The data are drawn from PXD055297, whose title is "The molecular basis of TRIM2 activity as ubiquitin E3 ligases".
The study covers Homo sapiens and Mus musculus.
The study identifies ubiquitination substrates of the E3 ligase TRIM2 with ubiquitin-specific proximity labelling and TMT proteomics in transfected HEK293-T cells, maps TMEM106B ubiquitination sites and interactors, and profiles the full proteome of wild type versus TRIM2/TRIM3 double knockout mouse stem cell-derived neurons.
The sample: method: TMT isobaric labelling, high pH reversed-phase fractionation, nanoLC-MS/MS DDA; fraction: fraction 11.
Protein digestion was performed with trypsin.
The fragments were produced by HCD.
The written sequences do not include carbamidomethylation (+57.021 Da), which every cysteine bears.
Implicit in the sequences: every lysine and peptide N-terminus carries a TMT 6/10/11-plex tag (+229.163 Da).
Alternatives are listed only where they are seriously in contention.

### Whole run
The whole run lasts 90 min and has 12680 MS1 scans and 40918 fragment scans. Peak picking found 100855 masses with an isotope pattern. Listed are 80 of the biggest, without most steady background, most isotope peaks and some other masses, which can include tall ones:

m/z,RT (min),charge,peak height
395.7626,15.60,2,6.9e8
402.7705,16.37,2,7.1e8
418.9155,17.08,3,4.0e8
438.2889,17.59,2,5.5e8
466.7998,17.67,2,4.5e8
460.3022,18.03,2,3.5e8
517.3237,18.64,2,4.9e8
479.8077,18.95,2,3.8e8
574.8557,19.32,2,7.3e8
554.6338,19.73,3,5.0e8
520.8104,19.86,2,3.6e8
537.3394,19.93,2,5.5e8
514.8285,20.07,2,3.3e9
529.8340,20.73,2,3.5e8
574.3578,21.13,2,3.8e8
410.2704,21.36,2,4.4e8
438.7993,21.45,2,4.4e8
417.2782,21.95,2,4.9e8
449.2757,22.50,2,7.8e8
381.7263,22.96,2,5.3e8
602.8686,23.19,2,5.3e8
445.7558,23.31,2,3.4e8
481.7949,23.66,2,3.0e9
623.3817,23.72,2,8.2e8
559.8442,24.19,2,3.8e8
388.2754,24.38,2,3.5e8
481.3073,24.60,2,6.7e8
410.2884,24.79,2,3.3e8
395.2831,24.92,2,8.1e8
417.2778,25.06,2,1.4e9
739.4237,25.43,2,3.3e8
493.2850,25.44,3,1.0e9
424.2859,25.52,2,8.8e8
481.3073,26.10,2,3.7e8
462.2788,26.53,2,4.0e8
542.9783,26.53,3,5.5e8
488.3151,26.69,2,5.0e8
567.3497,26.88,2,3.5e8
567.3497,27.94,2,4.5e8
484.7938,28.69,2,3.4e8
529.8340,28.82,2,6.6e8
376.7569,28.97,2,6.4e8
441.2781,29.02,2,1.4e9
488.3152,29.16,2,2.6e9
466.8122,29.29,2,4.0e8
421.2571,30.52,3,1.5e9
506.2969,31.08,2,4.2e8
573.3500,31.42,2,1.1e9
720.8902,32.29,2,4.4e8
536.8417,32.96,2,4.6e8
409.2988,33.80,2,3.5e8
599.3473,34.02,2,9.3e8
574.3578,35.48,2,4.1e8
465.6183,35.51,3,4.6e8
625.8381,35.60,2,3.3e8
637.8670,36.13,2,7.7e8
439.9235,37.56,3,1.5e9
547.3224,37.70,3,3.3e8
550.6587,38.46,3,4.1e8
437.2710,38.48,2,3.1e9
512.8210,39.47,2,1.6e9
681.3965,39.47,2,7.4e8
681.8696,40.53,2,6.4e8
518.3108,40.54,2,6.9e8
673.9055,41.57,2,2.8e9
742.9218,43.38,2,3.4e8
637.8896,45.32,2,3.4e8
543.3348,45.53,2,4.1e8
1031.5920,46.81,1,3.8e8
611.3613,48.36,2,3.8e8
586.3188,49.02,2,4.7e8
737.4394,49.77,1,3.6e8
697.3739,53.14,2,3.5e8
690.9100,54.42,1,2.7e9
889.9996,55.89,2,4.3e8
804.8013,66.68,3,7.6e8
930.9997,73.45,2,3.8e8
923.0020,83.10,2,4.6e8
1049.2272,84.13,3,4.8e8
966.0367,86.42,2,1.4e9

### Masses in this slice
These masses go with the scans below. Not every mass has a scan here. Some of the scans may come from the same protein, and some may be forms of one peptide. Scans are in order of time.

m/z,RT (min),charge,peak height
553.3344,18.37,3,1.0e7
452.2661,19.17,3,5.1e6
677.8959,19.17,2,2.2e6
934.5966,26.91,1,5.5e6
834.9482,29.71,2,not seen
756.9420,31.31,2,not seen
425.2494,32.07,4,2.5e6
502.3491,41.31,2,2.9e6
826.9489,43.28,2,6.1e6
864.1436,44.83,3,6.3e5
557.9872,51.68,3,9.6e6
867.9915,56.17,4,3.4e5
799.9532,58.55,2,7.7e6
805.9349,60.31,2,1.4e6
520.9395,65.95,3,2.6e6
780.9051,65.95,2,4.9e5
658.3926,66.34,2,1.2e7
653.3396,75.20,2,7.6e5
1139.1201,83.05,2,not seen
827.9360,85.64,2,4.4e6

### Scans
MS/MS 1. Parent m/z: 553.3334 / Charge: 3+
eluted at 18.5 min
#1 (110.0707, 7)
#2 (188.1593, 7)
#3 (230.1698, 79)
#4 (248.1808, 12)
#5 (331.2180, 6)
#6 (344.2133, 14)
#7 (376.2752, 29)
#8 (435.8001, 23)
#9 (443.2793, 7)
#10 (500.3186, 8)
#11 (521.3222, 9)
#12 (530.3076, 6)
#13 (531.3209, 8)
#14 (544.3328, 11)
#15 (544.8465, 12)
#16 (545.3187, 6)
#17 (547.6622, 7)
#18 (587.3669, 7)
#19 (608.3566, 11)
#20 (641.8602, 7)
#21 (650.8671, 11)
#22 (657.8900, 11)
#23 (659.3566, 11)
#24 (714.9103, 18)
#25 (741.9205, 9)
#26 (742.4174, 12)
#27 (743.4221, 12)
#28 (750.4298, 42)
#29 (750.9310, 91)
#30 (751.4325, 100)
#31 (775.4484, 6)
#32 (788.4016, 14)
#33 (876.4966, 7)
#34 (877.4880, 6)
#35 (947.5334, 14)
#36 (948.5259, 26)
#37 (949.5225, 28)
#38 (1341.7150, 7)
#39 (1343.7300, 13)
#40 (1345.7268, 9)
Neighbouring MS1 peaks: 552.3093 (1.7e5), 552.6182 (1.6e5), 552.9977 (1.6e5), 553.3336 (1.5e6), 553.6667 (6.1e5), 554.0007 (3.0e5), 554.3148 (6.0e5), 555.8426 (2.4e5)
Call: NVSEEHKK, 0.99
From: N-alpha-acetyltransferase 25, NatB auxiliary subunit (Naa25, Q8BWZ3)
Peak annotations: y1+ 376.28 | y3++ 435.80 | y4++ 500.32 | y6++ 608.36 | y7++ 657.89 | b1+ 344.21 | b2+ 443.28 | b3+ 530.31 | b4+ 659.36 | b5+ 788.40 | b7++ 641.86 | precursor-NH3+++ 547.66 | imm(H) 110.07 | cleaved tag 230.17

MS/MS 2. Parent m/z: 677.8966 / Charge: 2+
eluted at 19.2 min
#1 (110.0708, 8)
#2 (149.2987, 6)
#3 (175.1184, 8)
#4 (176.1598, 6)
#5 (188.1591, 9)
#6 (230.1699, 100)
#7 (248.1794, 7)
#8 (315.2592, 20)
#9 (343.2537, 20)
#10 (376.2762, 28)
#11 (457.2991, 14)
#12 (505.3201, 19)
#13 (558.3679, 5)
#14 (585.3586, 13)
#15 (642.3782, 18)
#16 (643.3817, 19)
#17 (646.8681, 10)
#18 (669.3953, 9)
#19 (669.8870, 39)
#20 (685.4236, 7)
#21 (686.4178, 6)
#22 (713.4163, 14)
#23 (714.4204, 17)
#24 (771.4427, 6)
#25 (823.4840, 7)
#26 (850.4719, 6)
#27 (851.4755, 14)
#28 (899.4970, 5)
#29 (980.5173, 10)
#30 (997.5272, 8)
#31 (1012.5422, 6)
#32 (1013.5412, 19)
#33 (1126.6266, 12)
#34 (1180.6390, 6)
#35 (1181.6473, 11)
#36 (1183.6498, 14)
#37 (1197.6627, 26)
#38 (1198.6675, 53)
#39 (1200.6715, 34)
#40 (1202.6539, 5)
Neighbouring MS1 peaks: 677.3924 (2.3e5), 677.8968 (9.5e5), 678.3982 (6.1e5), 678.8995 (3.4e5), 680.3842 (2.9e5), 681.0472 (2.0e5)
Call: LNQQHEK, 0.99
From: Origin recognition complex subunit 2 (Orc2, Q60862)
Peak annotations: y1+ 376.28 | y2+ 505.32 | y3+ 642.38 | y6+ 1012.54 | b1+ 343.25 | b2+ 457.30 | b3+ 585.36 | b4+ 713.42 | b5+ 850.47 | a1+ 315.26 | a4+ 685.42 | imm(H) 110.07 | cleaved tag 230.17

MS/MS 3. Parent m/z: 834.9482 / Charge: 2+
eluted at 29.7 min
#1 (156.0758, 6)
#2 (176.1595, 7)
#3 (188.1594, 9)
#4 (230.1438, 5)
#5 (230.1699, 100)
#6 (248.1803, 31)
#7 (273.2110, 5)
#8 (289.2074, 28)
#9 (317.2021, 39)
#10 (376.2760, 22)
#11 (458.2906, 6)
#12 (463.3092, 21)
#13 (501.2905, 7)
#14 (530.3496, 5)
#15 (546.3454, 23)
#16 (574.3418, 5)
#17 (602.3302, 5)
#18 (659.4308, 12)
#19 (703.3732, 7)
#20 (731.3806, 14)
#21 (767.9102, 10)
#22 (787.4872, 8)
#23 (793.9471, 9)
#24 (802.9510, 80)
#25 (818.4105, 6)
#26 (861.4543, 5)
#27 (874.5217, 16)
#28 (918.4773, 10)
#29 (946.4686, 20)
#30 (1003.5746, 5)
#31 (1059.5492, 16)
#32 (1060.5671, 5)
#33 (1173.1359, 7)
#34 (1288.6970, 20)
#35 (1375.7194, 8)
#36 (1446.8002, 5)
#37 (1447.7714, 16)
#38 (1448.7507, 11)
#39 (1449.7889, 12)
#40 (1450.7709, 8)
Call: SPSTESQLM(ox)SK, 0.99
From: Beta-adducin (Add2, Q9QYB8)
Peak annotations: y1+ 376.28 | y2+ 463.31 | b1+ 317.20 | b3+ 501.29 | b4+ 602.33 | b5+ 731.38 | b6+ 818.41 | b7+ 946.47 | b8+ 1059.55 | y3-CH4SO+ 546.35 | y4-CH4SO+ 659.43 | y5-CH4SO+ 787.49 | y6-CH4SO+ 874.52 | y10-CH4SO+ 1288.70 | a1+ 289.21 | a4+ 574.34 | a7+ 918.48 | precursor-CH4SO++ 802.95 | cleaved tag 230.17

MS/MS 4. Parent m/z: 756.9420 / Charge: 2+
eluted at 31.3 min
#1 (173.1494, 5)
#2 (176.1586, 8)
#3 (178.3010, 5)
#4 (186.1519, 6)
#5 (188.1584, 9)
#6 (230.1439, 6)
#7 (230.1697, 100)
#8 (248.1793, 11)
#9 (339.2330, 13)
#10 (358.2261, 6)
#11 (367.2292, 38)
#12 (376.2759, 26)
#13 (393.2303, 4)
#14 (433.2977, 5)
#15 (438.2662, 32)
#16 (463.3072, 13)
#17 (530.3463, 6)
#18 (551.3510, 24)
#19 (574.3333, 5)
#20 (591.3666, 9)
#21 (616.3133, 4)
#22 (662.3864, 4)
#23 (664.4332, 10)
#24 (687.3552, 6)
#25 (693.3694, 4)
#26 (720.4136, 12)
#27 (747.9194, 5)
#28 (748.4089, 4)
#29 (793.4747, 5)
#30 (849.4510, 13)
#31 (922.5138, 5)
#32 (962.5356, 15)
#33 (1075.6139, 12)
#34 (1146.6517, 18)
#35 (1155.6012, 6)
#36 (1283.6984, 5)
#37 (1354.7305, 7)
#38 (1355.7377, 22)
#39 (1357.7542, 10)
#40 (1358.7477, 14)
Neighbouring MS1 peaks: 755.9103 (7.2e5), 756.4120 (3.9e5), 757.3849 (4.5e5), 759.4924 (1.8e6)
Call: HALLEEQSK, 0.99
From: Alpha-actinin-4 (Actn4, P57780)
Peak annotations: y1+ 376.28 | y2+ 463.31 | y3+ 591.37 | y4+ 720.41 | y5+ 849.45 | y6+ 962.54 | y7+ 1075.61 | y8+ 1146.65 | b1+ 367.23 | b2+ 438.27 | b3+ 551.35 | b4+ 664.43 | b5+ 793.47 | b6+ 922.51 | a1+ 339.23 | cleaved tag 230.17

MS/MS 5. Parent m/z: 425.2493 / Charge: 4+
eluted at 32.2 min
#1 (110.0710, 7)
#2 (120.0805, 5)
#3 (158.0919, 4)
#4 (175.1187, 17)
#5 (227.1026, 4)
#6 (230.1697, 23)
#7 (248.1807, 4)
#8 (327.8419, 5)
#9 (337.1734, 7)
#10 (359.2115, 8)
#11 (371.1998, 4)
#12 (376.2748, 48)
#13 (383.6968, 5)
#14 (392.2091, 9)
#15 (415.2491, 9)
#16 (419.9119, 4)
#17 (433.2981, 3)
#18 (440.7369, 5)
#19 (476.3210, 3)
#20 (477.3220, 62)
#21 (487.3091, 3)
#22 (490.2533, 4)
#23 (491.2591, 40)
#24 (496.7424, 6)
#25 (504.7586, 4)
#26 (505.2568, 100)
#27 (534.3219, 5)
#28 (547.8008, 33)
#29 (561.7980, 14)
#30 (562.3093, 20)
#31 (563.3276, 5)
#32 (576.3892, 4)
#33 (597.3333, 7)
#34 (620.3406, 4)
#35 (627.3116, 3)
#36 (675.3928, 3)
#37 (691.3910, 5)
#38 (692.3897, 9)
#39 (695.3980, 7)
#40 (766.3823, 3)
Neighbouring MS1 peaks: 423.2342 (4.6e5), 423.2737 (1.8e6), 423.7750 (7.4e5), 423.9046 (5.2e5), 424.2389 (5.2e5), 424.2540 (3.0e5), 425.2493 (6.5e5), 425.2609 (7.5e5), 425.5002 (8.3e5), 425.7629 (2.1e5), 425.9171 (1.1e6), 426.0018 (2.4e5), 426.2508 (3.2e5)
Call: EMHRPELVTK, 0.99
From: N-alpha-acetyltransferase 25, NatB auxiliary subunit (Naa25, Q8BWZ3)
Peak annotations: y1+ 376.27 | y2+ 477.32 | y3+ 576.39 | b1+ 359.21 | b2+ 490.25 | b3+ 627.31 | b4++ 392.21 | b5++ 440.74 | b6++ 505.26 | b6+++ 337.17 | b7++ 561.80 | b4-NH3+ 766.38 | b4-NH3++ 383.70 | b6-NH3++ 496.74 | int PE 227.10 | imm(H) 110.07 | cleaved tag 230.17

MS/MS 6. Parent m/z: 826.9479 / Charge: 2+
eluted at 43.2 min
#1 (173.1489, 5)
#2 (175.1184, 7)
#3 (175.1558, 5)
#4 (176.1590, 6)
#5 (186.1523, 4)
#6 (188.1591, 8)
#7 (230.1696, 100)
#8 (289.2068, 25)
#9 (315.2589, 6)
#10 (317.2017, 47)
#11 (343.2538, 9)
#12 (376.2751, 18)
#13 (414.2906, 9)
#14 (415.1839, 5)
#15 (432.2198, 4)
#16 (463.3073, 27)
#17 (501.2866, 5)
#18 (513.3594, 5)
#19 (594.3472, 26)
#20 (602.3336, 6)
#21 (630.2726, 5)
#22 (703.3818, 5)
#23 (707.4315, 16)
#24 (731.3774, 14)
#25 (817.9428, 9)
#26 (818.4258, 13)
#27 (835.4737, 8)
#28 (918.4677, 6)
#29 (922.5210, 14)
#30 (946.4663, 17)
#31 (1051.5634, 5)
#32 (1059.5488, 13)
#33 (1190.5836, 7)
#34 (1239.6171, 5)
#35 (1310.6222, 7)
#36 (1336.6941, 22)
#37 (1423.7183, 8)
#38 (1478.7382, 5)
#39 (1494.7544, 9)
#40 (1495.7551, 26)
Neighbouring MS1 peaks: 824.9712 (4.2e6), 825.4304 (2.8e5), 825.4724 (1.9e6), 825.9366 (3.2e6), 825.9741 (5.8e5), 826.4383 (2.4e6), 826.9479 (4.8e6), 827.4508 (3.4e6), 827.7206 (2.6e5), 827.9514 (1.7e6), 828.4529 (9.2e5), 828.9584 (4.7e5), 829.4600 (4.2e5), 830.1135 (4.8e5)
Relative to scan 3, the neutral mass is about 16.00 Da lighter. Recurring here: that scan's b1+, b3+, b4+, b5+, b7+, b8+, y1+ and y2+.
Call: SPSTESQLMSK, 0.99
From: Beta-adducin (Add2, Q9QYB8)
Peak annotations: y1+ 376.28 | y2+ 463.31 | y3+ 594.35 | y4+ 707.43 | y6+ 922.52 | y7+ 1051.56 | y10+ 1336.69 | b1+ 317.20 | b3+ 501.29 | b4+ 602.33 | b5+ 731.38 | b7+ 946.47 | b8+ 1059.55 | b9+ 1190.58 | a1+ 289.21 | a5+ 703.38 | a7+ 918.47 | precursor-H2O++ 817.94 | int PSTE 415.18 | int PSTESQ 630.27 | cleaved tag 230.17

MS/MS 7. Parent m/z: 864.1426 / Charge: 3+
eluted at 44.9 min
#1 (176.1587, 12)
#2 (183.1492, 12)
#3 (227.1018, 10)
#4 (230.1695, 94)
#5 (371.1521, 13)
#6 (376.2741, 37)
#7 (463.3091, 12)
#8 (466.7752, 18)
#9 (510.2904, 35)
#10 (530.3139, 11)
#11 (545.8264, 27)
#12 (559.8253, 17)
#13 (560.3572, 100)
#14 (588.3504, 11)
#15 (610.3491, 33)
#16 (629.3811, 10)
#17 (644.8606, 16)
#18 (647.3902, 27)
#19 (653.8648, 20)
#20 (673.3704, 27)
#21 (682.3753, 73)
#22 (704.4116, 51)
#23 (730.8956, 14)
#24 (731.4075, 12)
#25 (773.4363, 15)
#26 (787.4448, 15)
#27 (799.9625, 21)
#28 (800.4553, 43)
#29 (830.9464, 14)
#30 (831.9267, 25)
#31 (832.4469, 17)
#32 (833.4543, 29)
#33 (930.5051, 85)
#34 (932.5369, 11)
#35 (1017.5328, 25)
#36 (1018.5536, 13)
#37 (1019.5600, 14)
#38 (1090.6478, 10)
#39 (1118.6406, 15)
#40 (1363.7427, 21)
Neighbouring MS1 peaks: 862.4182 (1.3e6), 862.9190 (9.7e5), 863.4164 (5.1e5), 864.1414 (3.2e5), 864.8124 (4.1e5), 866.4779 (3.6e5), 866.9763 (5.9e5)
Call: DKTESVTSGPLSPEGSPSK, 0.99
From: Beta-adducin (Add2, Q9QYB8)
Peak annotations: y1+ 376.27 | y2+ 463.31 | y3+ 560.36 | y4+ 647.39 | y5+ 704.41 | y6+ 833.45 | y7+ 930.51 | y8+ 1017.53 | b4+ 932.54 | b4++ 466.78 | b5++ 510.29 | b6+ 1118.64 | b6++ 559.83 | b7++ 610.35 | b8++ 653.86 | b9+ 1363.74 | b9++ 682.38 | b10++ 730.90 | b11++ 787.44 | y4-H2O+ 629.38 | b8-H2O++ 644.86 | b9-H2O++ 673.37 | a6+ 1090.65 | int PE 227.10 | int SPEG 371.15 | int KTE 588.35 | cleaved tag 230.17

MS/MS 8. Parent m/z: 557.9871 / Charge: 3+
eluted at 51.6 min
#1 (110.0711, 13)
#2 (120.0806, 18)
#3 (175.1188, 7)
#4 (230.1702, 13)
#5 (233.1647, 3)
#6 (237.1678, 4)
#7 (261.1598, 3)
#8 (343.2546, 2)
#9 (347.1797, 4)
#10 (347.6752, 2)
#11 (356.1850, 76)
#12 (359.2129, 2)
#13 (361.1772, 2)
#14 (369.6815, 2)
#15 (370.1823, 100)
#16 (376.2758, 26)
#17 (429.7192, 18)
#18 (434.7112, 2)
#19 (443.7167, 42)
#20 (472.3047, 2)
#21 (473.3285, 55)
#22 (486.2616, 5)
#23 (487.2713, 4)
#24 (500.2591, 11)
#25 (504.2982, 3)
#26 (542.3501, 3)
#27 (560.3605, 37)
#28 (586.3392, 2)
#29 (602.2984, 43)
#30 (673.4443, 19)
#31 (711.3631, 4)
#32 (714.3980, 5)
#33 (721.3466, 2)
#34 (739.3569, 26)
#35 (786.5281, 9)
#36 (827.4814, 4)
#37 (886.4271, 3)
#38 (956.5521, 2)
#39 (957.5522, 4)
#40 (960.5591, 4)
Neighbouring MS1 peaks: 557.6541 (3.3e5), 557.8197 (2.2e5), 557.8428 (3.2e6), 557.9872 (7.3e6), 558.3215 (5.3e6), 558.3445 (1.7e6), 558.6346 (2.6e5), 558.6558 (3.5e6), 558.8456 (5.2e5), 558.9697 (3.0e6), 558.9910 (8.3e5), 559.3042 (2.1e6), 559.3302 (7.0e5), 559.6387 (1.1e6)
Call: EQDHFLISPK, 0.99
From: Beta-adducin (Add2, Q9QYB8)
Peak annotations: y1+ 376.28 | y2+ 473.33 | y2++ 237.17 | y3+ 560.36 | y4+ 673.44 | y5+ 786.53 | b1+ 359.21 | b2+ 487.27 | b3+ 602.30 | b4+ 739.36 | b4++ 370.18 | b5+ 886.43 | b5++ 443.72 | b6++ 500.26 | y3-H2O+ 542.35 | b4-H2O+ 721.35 | b4-H2O++ 361.18 | b5-H2O++ 434.71 | a4+ 711.36 | int FL-CO 233.16 | int FL 261.16 | imm(H) 110.07 | imm(F) 120.08 | cleaved tag 230.17

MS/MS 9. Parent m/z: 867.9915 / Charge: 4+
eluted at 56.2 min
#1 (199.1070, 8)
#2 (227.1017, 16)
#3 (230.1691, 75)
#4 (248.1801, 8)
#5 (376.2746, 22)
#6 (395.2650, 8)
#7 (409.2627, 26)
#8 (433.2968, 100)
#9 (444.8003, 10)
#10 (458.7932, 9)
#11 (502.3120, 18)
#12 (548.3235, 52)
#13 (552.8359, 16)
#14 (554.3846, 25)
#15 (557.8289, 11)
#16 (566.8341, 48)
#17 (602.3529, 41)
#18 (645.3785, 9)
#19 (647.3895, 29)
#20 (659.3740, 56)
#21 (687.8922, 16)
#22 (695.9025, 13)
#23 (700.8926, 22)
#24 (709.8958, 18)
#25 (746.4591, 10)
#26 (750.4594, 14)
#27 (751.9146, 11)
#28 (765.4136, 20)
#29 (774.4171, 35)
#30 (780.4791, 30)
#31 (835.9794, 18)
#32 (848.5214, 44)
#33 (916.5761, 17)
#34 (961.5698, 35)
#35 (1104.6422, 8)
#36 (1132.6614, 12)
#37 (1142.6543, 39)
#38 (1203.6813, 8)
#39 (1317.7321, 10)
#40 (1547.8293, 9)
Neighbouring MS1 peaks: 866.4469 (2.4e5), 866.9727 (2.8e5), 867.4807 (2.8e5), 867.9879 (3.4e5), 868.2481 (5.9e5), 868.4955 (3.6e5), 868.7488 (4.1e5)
Call: KTEVSEANTEPEPVKPEGLVVN(deam)GK, 0.99
From: Beta-adducin (Add2, Q9QYB8)
Peak annotations: y1+ 376.27 | y2+ 433.30 | y3+ 548.32 | y4+ 647.39 | y5+ 746.46 | y9+ 1142.65 | y10++ 750.46 | y12++ 848.52 | y14++ 961.57 | b3++ 409.26 | b4+ 916.58 | b4++ 458.79 | b5++ 502.31 | b6+ 1132.66 | b6++ 566.83 | b7+ 1203.68 | b7++ 602.35 | b8+ 1317.73 | b8++ 659.37 | b9++ 709.90 | b10+ 1547.83 | b10++ 774.42 | b6-H2O++ 557.83 | b9-H2O++ 700.89 | b10-H2O++ 765.41 | int EP-CO 199.11 | int EP 227.10 | int PVK 554.38 | int PEPVK 780.48 | cleaved tag 230.17

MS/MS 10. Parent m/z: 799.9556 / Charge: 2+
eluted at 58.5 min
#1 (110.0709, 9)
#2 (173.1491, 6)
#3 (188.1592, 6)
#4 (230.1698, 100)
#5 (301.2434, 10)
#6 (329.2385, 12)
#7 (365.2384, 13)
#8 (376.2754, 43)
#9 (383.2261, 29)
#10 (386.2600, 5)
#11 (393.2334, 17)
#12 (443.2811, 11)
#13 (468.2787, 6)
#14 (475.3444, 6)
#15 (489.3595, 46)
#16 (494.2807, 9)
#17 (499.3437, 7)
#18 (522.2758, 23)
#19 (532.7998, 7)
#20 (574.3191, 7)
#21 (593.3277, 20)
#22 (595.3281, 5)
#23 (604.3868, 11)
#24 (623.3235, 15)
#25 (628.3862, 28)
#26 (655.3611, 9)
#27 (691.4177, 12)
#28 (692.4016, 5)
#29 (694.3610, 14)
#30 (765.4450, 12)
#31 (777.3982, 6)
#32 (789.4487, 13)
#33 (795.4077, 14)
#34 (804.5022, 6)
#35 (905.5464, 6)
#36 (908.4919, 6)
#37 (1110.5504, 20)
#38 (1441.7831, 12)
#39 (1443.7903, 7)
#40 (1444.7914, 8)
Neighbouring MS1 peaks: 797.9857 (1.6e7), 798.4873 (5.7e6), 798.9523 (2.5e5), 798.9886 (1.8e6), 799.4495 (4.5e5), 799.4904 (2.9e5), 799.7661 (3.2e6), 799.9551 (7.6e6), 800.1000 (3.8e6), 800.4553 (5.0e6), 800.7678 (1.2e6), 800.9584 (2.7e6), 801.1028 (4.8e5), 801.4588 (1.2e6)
Call: YETATLSDIK, 0.99
From: Alpha-actinin-4 (Actn4, P57780)
Peak annotations: y1+ 376.28 | y2+ 489.36 | y3+ 604.39 | y4+ 691.42 | y5+ 804.50 | y6+ 905.55 | b1+ 393.23 | b2+ 522.28 | b3+ 623.32 | b4+ 694.36 | b5+ 795.41 | b6+ 908.49 | b8+ 1110.55 | b5-H2O+ 777.40 | a1+ 365.24 | a2+ 494.28 | a3+ 595.33 | cleaved tag 230.17

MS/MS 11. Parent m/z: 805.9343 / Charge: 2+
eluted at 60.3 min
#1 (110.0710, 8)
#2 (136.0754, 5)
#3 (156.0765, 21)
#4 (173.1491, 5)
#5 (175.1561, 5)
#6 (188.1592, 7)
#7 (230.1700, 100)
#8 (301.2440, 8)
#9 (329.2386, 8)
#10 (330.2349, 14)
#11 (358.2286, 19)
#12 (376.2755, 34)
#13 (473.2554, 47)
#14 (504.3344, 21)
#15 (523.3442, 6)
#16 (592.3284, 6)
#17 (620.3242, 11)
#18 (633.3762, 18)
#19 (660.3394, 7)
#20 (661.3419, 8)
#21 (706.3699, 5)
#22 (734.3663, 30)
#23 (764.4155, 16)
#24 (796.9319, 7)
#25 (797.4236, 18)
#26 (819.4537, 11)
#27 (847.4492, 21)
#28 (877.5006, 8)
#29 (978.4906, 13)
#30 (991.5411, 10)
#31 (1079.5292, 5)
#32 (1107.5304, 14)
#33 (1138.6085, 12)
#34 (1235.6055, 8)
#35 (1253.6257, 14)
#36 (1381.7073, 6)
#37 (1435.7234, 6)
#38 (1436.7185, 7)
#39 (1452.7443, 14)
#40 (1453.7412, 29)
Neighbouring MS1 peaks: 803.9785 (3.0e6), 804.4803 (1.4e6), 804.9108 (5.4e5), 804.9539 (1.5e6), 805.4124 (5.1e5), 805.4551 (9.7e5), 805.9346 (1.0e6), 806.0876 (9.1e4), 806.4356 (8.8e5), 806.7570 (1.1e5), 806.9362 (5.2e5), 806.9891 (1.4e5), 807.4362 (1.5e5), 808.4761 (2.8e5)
Call: QDFNLMEQK, 0.99
From: Beta-adducin (Add2, Q9QYB8)
Peak annotations: y1+ 376.28 | y2+ 504.33 | y3+ 633.38 | y4+ 764.42 | y5+ 877.50 | y6+ 991.54 | y7+ 1138.61 | b1+ 358.23 | b2+ 473.26 | b3+ 620.32 | b4+ 734.37 | b5+ 847.45 | b6+ 978.49 | b7+ 1107.53 | a1+ 330.23 | a3+ 592.33 | a4+ 706.37 | a5+ 819.45 | precursor-H2O++ 796.93 | precursor-NH3++ 797.42 | cleaved tag 230.17

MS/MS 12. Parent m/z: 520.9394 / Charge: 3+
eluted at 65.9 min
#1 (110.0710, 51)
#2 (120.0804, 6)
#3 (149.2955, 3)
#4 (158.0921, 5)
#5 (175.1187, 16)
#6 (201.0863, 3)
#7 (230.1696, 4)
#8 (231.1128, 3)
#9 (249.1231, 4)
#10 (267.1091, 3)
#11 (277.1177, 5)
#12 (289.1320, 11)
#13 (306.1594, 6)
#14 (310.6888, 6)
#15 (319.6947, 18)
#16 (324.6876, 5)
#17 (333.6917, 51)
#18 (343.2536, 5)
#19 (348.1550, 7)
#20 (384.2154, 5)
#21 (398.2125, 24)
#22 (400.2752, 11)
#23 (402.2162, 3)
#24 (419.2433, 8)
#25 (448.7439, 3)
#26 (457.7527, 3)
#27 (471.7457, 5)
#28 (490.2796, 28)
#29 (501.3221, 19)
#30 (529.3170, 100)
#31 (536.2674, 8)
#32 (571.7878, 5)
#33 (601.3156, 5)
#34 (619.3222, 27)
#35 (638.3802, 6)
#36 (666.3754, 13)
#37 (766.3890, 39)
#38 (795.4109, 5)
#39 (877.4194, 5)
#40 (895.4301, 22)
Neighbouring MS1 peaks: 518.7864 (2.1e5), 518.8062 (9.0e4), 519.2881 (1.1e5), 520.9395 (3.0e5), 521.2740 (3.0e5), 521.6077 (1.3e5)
Call: LGEHEFEALMR, 0.99
From: Beta-adducin (Add2, Q9QYB8)
Peak annotations: y1+ 175.12 | y2+ 306.16 | y3+ 419.24 | y4+ 490.28 | y5+ 619.32 | y6+ 766.39 | y7+ 895.43 | b1+ 343.25 | b2+ 400.28 | b3+ 529.32 | b4+ 666.38 | b4++ 333.69 | b5+ 795.41 | b5++ 398.21 | b6++ 471.75 | b7++ 536.27 | b8++ 571.79 | y1-NH3+ 158.09 | y2-NH3+ 289.13 | y3-NH3+ 402.22 | y5-H2O+ 601.32 | y7-H2O+ 877.42 | b4-H2O++ 324.69 | a3+ 501.32 | a4+ 638.38 | int EA 201.09 | int EF-CO 249.12 | int EH 267.11 | int EF 277.12 | int FEA 348.16 | imm(H) 110.07 | imm(F) 120.08 | cleaved tag 230.17

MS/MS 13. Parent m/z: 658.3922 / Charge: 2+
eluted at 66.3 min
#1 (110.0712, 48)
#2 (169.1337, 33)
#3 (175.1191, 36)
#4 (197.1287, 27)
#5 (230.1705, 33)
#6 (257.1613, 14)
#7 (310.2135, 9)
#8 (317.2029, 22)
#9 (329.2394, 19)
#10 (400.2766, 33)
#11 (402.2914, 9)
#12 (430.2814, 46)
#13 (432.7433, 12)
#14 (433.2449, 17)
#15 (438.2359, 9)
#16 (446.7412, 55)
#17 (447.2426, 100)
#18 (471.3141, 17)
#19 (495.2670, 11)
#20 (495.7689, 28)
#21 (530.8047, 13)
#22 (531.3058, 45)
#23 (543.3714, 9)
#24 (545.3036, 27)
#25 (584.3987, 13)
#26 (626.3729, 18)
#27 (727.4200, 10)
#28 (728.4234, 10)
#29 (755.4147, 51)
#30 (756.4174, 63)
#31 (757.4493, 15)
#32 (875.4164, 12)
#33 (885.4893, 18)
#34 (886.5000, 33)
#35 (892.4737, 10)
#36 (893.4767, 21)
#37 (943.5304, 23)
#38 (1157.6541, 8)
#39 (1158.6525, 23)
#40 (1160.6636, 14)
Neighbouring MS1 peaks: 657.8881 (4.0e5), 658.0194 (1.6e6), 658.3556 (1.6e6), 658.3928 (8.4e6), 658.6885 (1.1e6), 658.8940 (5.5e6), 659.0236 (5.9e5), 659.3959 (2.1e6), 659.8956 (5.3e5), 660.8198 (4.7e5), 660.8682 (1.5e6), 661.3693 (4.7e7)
Call: SIIDVEGVVR, 0.99
From: Aspartate--tRNA ligase, cytoplasmic (Dars1, Q922B2)
Peak annotations: y1+ 175.12 | b1+ 317.20 | b2+ 430.28 | b3+ 543.37 | b6+ 886.50 | b7+ 943.53 | y2-NH3+ 257.16 | a2+ 402.29 | cleaved tag 230.17

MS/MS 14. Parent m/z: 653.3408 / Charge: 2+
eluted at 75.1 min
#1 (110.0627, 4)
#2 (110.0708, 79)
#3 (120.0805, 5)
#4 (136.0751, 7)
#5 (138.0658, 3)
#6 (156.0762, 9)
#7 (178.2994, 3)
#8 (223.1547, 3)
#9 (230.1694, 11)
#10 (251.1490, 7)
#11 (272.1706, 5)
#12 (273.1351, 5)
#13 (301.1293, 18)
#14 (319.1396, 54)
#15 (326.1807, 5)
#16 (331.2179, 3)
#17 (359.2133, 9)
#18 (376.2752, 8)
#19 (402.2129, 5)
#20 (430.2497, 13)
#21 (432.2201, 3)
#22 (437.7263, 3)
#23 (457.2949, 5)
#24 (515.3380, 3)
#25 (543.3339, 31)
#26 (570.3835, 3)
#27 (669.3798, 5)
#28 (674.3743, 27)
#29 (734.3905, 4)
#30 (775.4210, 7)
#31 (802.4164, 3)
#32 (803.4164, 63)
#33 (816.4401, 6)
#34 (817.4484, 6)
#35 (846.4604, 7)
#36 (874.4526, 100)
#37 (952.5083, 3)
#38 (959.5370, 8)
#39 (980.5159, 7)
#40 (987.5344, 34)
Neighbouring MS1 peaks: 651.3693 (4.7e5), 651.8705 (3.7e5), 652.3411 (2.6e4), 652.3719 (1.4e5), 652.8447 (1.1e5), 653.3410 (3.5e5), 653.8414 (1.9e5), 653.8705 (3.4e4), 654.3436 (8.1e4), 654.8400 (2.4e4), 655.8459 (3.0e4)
Call: EALMEALHY, 0.99
From: Exportin-1 (Xpo1, Q6P5F9)
Peak annotations: y2+ 319.14 | y3+ 432.22 | b1+ 359.21 | b2+ 430.25 | b3+ 543.33 | b4+ 674.37 | b5+ 803.42 | b6+ 874.45 | b7+ 987.53 | y2-H2O+ 301.13 | a1+ 331.22 | a3+ 515.34 | a5+ 775.42 | a6+ 846.46 | a7+ 959.54 | int LH-CO 223.15 | int LH 251.15 | imm(H) 110.07 | imm(Y) 136.08 | cleaved tag 230.17

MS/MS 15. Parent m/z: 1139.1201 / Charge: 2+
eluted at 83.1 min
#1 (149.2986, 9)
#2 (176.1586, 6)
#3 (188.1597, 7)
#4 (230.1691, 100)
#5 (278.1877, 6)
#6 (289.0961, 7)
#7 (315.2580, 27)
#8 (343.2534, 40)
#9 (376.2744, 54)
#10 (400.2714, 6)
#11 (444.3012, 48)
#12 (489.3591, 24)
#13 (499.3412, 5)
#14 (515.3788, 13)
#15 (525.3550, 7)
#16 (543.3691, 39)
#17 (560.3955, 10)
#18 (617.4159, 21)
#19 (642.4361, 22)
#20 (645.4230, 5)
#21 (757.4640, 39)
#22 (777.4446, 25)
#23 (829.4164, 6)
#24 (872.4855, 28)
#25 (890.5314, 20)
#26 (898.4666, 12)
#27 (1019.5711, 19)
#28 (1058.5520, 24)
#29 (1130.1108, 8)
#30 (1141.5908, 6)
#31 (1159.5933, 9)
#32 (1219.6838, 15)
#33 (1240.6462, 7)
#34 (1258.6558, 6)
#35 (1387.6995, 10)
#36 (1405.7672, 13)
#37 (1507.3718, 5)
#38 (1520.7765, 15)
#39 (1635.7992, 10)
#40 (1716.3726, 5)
Call: ITVVDDADTVELCGALK, 0.99
From: Glycerol-3-phosphate dehydrogenase 1-like protein (Gpd1l, Q3ULJ0)
Peak annotations: y1+ 376.27 | y2+ 489.36 | y3+ 560.40 | y4+ 617.42 | y5+ 777.44 | y6+ 890.53 | y7+ 1019.57 | y9+ 1219.68 | y12+ 1520.78 | y13+ 1635.80 | b1+ 343.25 | b2+ 444.30 | b3+ 543.37 | b4+ 642.44 | b5+ 757.46 | b6+ 872.49 | b8+ 1058.55 | b9+ 1159.59 | b10+ 1258.66 | b11+ 1387.70 | b3-H2O+ 525.36 | b9-H2O+ 1141.59 | b10-H2O+ 1240.65 | a1+ 315.26 | a3+ 515.38 | precursor-H2O++ 1130.11 | int CGA 289.10 | cleaved tag 230.17

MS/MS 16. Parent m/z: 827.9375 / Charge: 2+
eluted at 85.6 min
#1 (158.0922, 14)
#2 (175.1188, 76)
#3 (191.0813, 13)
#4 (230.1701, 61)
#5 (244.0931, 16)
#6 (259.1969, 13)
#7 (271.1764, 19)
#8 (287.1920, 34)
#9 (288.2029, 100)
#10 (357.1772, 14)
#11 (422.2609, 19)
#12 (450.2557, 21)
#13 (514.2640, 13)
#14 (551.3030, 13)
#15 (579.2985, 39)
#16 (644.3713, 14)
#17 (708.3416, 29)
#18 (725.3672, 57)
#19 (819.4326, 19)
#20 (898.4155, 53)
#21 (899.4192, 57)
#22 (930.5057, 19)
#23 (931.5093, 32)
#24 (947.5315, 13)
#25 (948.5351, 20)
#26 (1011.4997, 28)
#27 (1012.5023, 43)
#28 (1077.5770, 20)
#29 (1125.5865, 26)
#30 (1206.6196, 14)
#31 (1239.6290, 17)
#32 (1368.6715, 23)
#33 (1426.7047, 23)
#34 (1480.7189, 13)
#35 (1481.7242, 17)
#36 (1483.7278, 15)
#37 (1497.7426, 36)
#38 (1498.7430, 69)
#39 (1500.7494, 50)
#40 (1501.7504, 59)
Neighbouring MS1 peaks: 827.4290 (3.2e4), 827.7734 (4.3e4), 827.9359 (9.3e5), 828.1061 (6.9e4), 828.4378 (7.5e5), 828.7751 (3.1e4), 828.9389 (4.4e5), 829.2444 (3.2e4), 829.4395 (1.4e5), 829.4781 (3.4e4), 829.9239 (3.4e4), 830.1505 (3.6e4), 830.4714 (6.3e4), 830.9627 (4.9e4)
Call: GYEEW(kyn)LLNEIR, 0.90
From: Alpha-actinin-4 (Actn4, P57780) (or a close relative)
Peak annotations: y1+ 175.12 | y2+ 288.20 | y5+ 644.37 | y7+ 947.53 | y10+ 1368.67 | b1+ 287.19 | b2+ 450.26 | b3+ 579.30 | b4+ 708.34 | b5+ 898.42 | b6+ 1011.50 | y1-NH3+ 158.09 | y2-NH3+ 271.18 | y4-NH3+ 514.26 | y7-NH3+ 930.51 | a1+ 259.20 | a2+ 422.26 | a3+ 551.30 | int NE 244.09 | int LNE 357.18 | cleaved tag 230.17 | b5+ 13C 899.42

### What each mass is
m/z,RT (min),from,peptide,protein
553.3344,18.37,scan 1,NVSEEHKK,Naa25
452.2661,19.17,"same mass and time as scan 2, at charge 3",LNQQHEK,Orc2
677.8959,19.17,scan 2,LNQQHEK,Orc2
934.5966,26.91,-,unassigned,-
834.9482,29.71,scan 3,SPSTESQLM(ox)SK,Add2
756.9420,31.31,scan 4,HALLEEQSK,Actn4
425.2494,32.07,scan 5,EMHRPELVTK,Naa25
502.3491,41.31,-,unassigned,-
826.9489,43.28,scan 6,SPSTESQLMSK,Add2
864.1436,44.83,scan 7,DKTESVTSGPLSPEGSPSK,Add2
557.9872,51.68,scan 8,EQDHFLISPK,Add2
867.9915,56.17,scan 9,KTEVSEANTEPEPVKPEGLVVN(deam)GK,Add2
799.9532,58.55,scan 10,YETATLSDIK,Actn4
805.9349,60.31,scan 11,QDFNLMEQK,Add2
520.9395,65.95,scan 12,LGEHEFEALMR,Add2
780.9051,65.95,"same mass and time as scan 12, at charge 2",LGEHEFEALMR,Add2
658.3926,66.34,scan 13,SIIDVEGVVR,Dars1
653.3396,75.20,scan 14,EALMEALHY,Xpo1
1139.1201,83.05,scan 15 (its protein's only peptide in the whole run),ITVVDDADTVELCGALK,Gpd1l (rests on one peptide)
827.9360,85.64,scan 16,GYEEW(kyn)LLNEIR,Actn4 (or a close relative)

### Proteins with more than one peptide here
- Scans 1 and 5: 2 peptides of N-alpha-acetyltransferase 25, NatB auxiliary subunit (Naa25, Q8BWZ3). These scans cover residues 91-100 and 670-677 of its 972 residues.
- Scans 3, 6, 7, 8, 9, 11 and 12: 6 peptides of Beta-adducin (Add2, Q9QYB8). These scans cover residues 43-51, 164-173, 360-370, 530-540, 628-651 and 681-699 of its 725 residues.
- Scans 4, 10 and 16: 3 peptides of Alpha-actinin-4 (Actn4, P57780). These scans cover residues 397-407, 442-451 and 636-644 of its 912 residues. 1 of the peptides could also come from a close relative.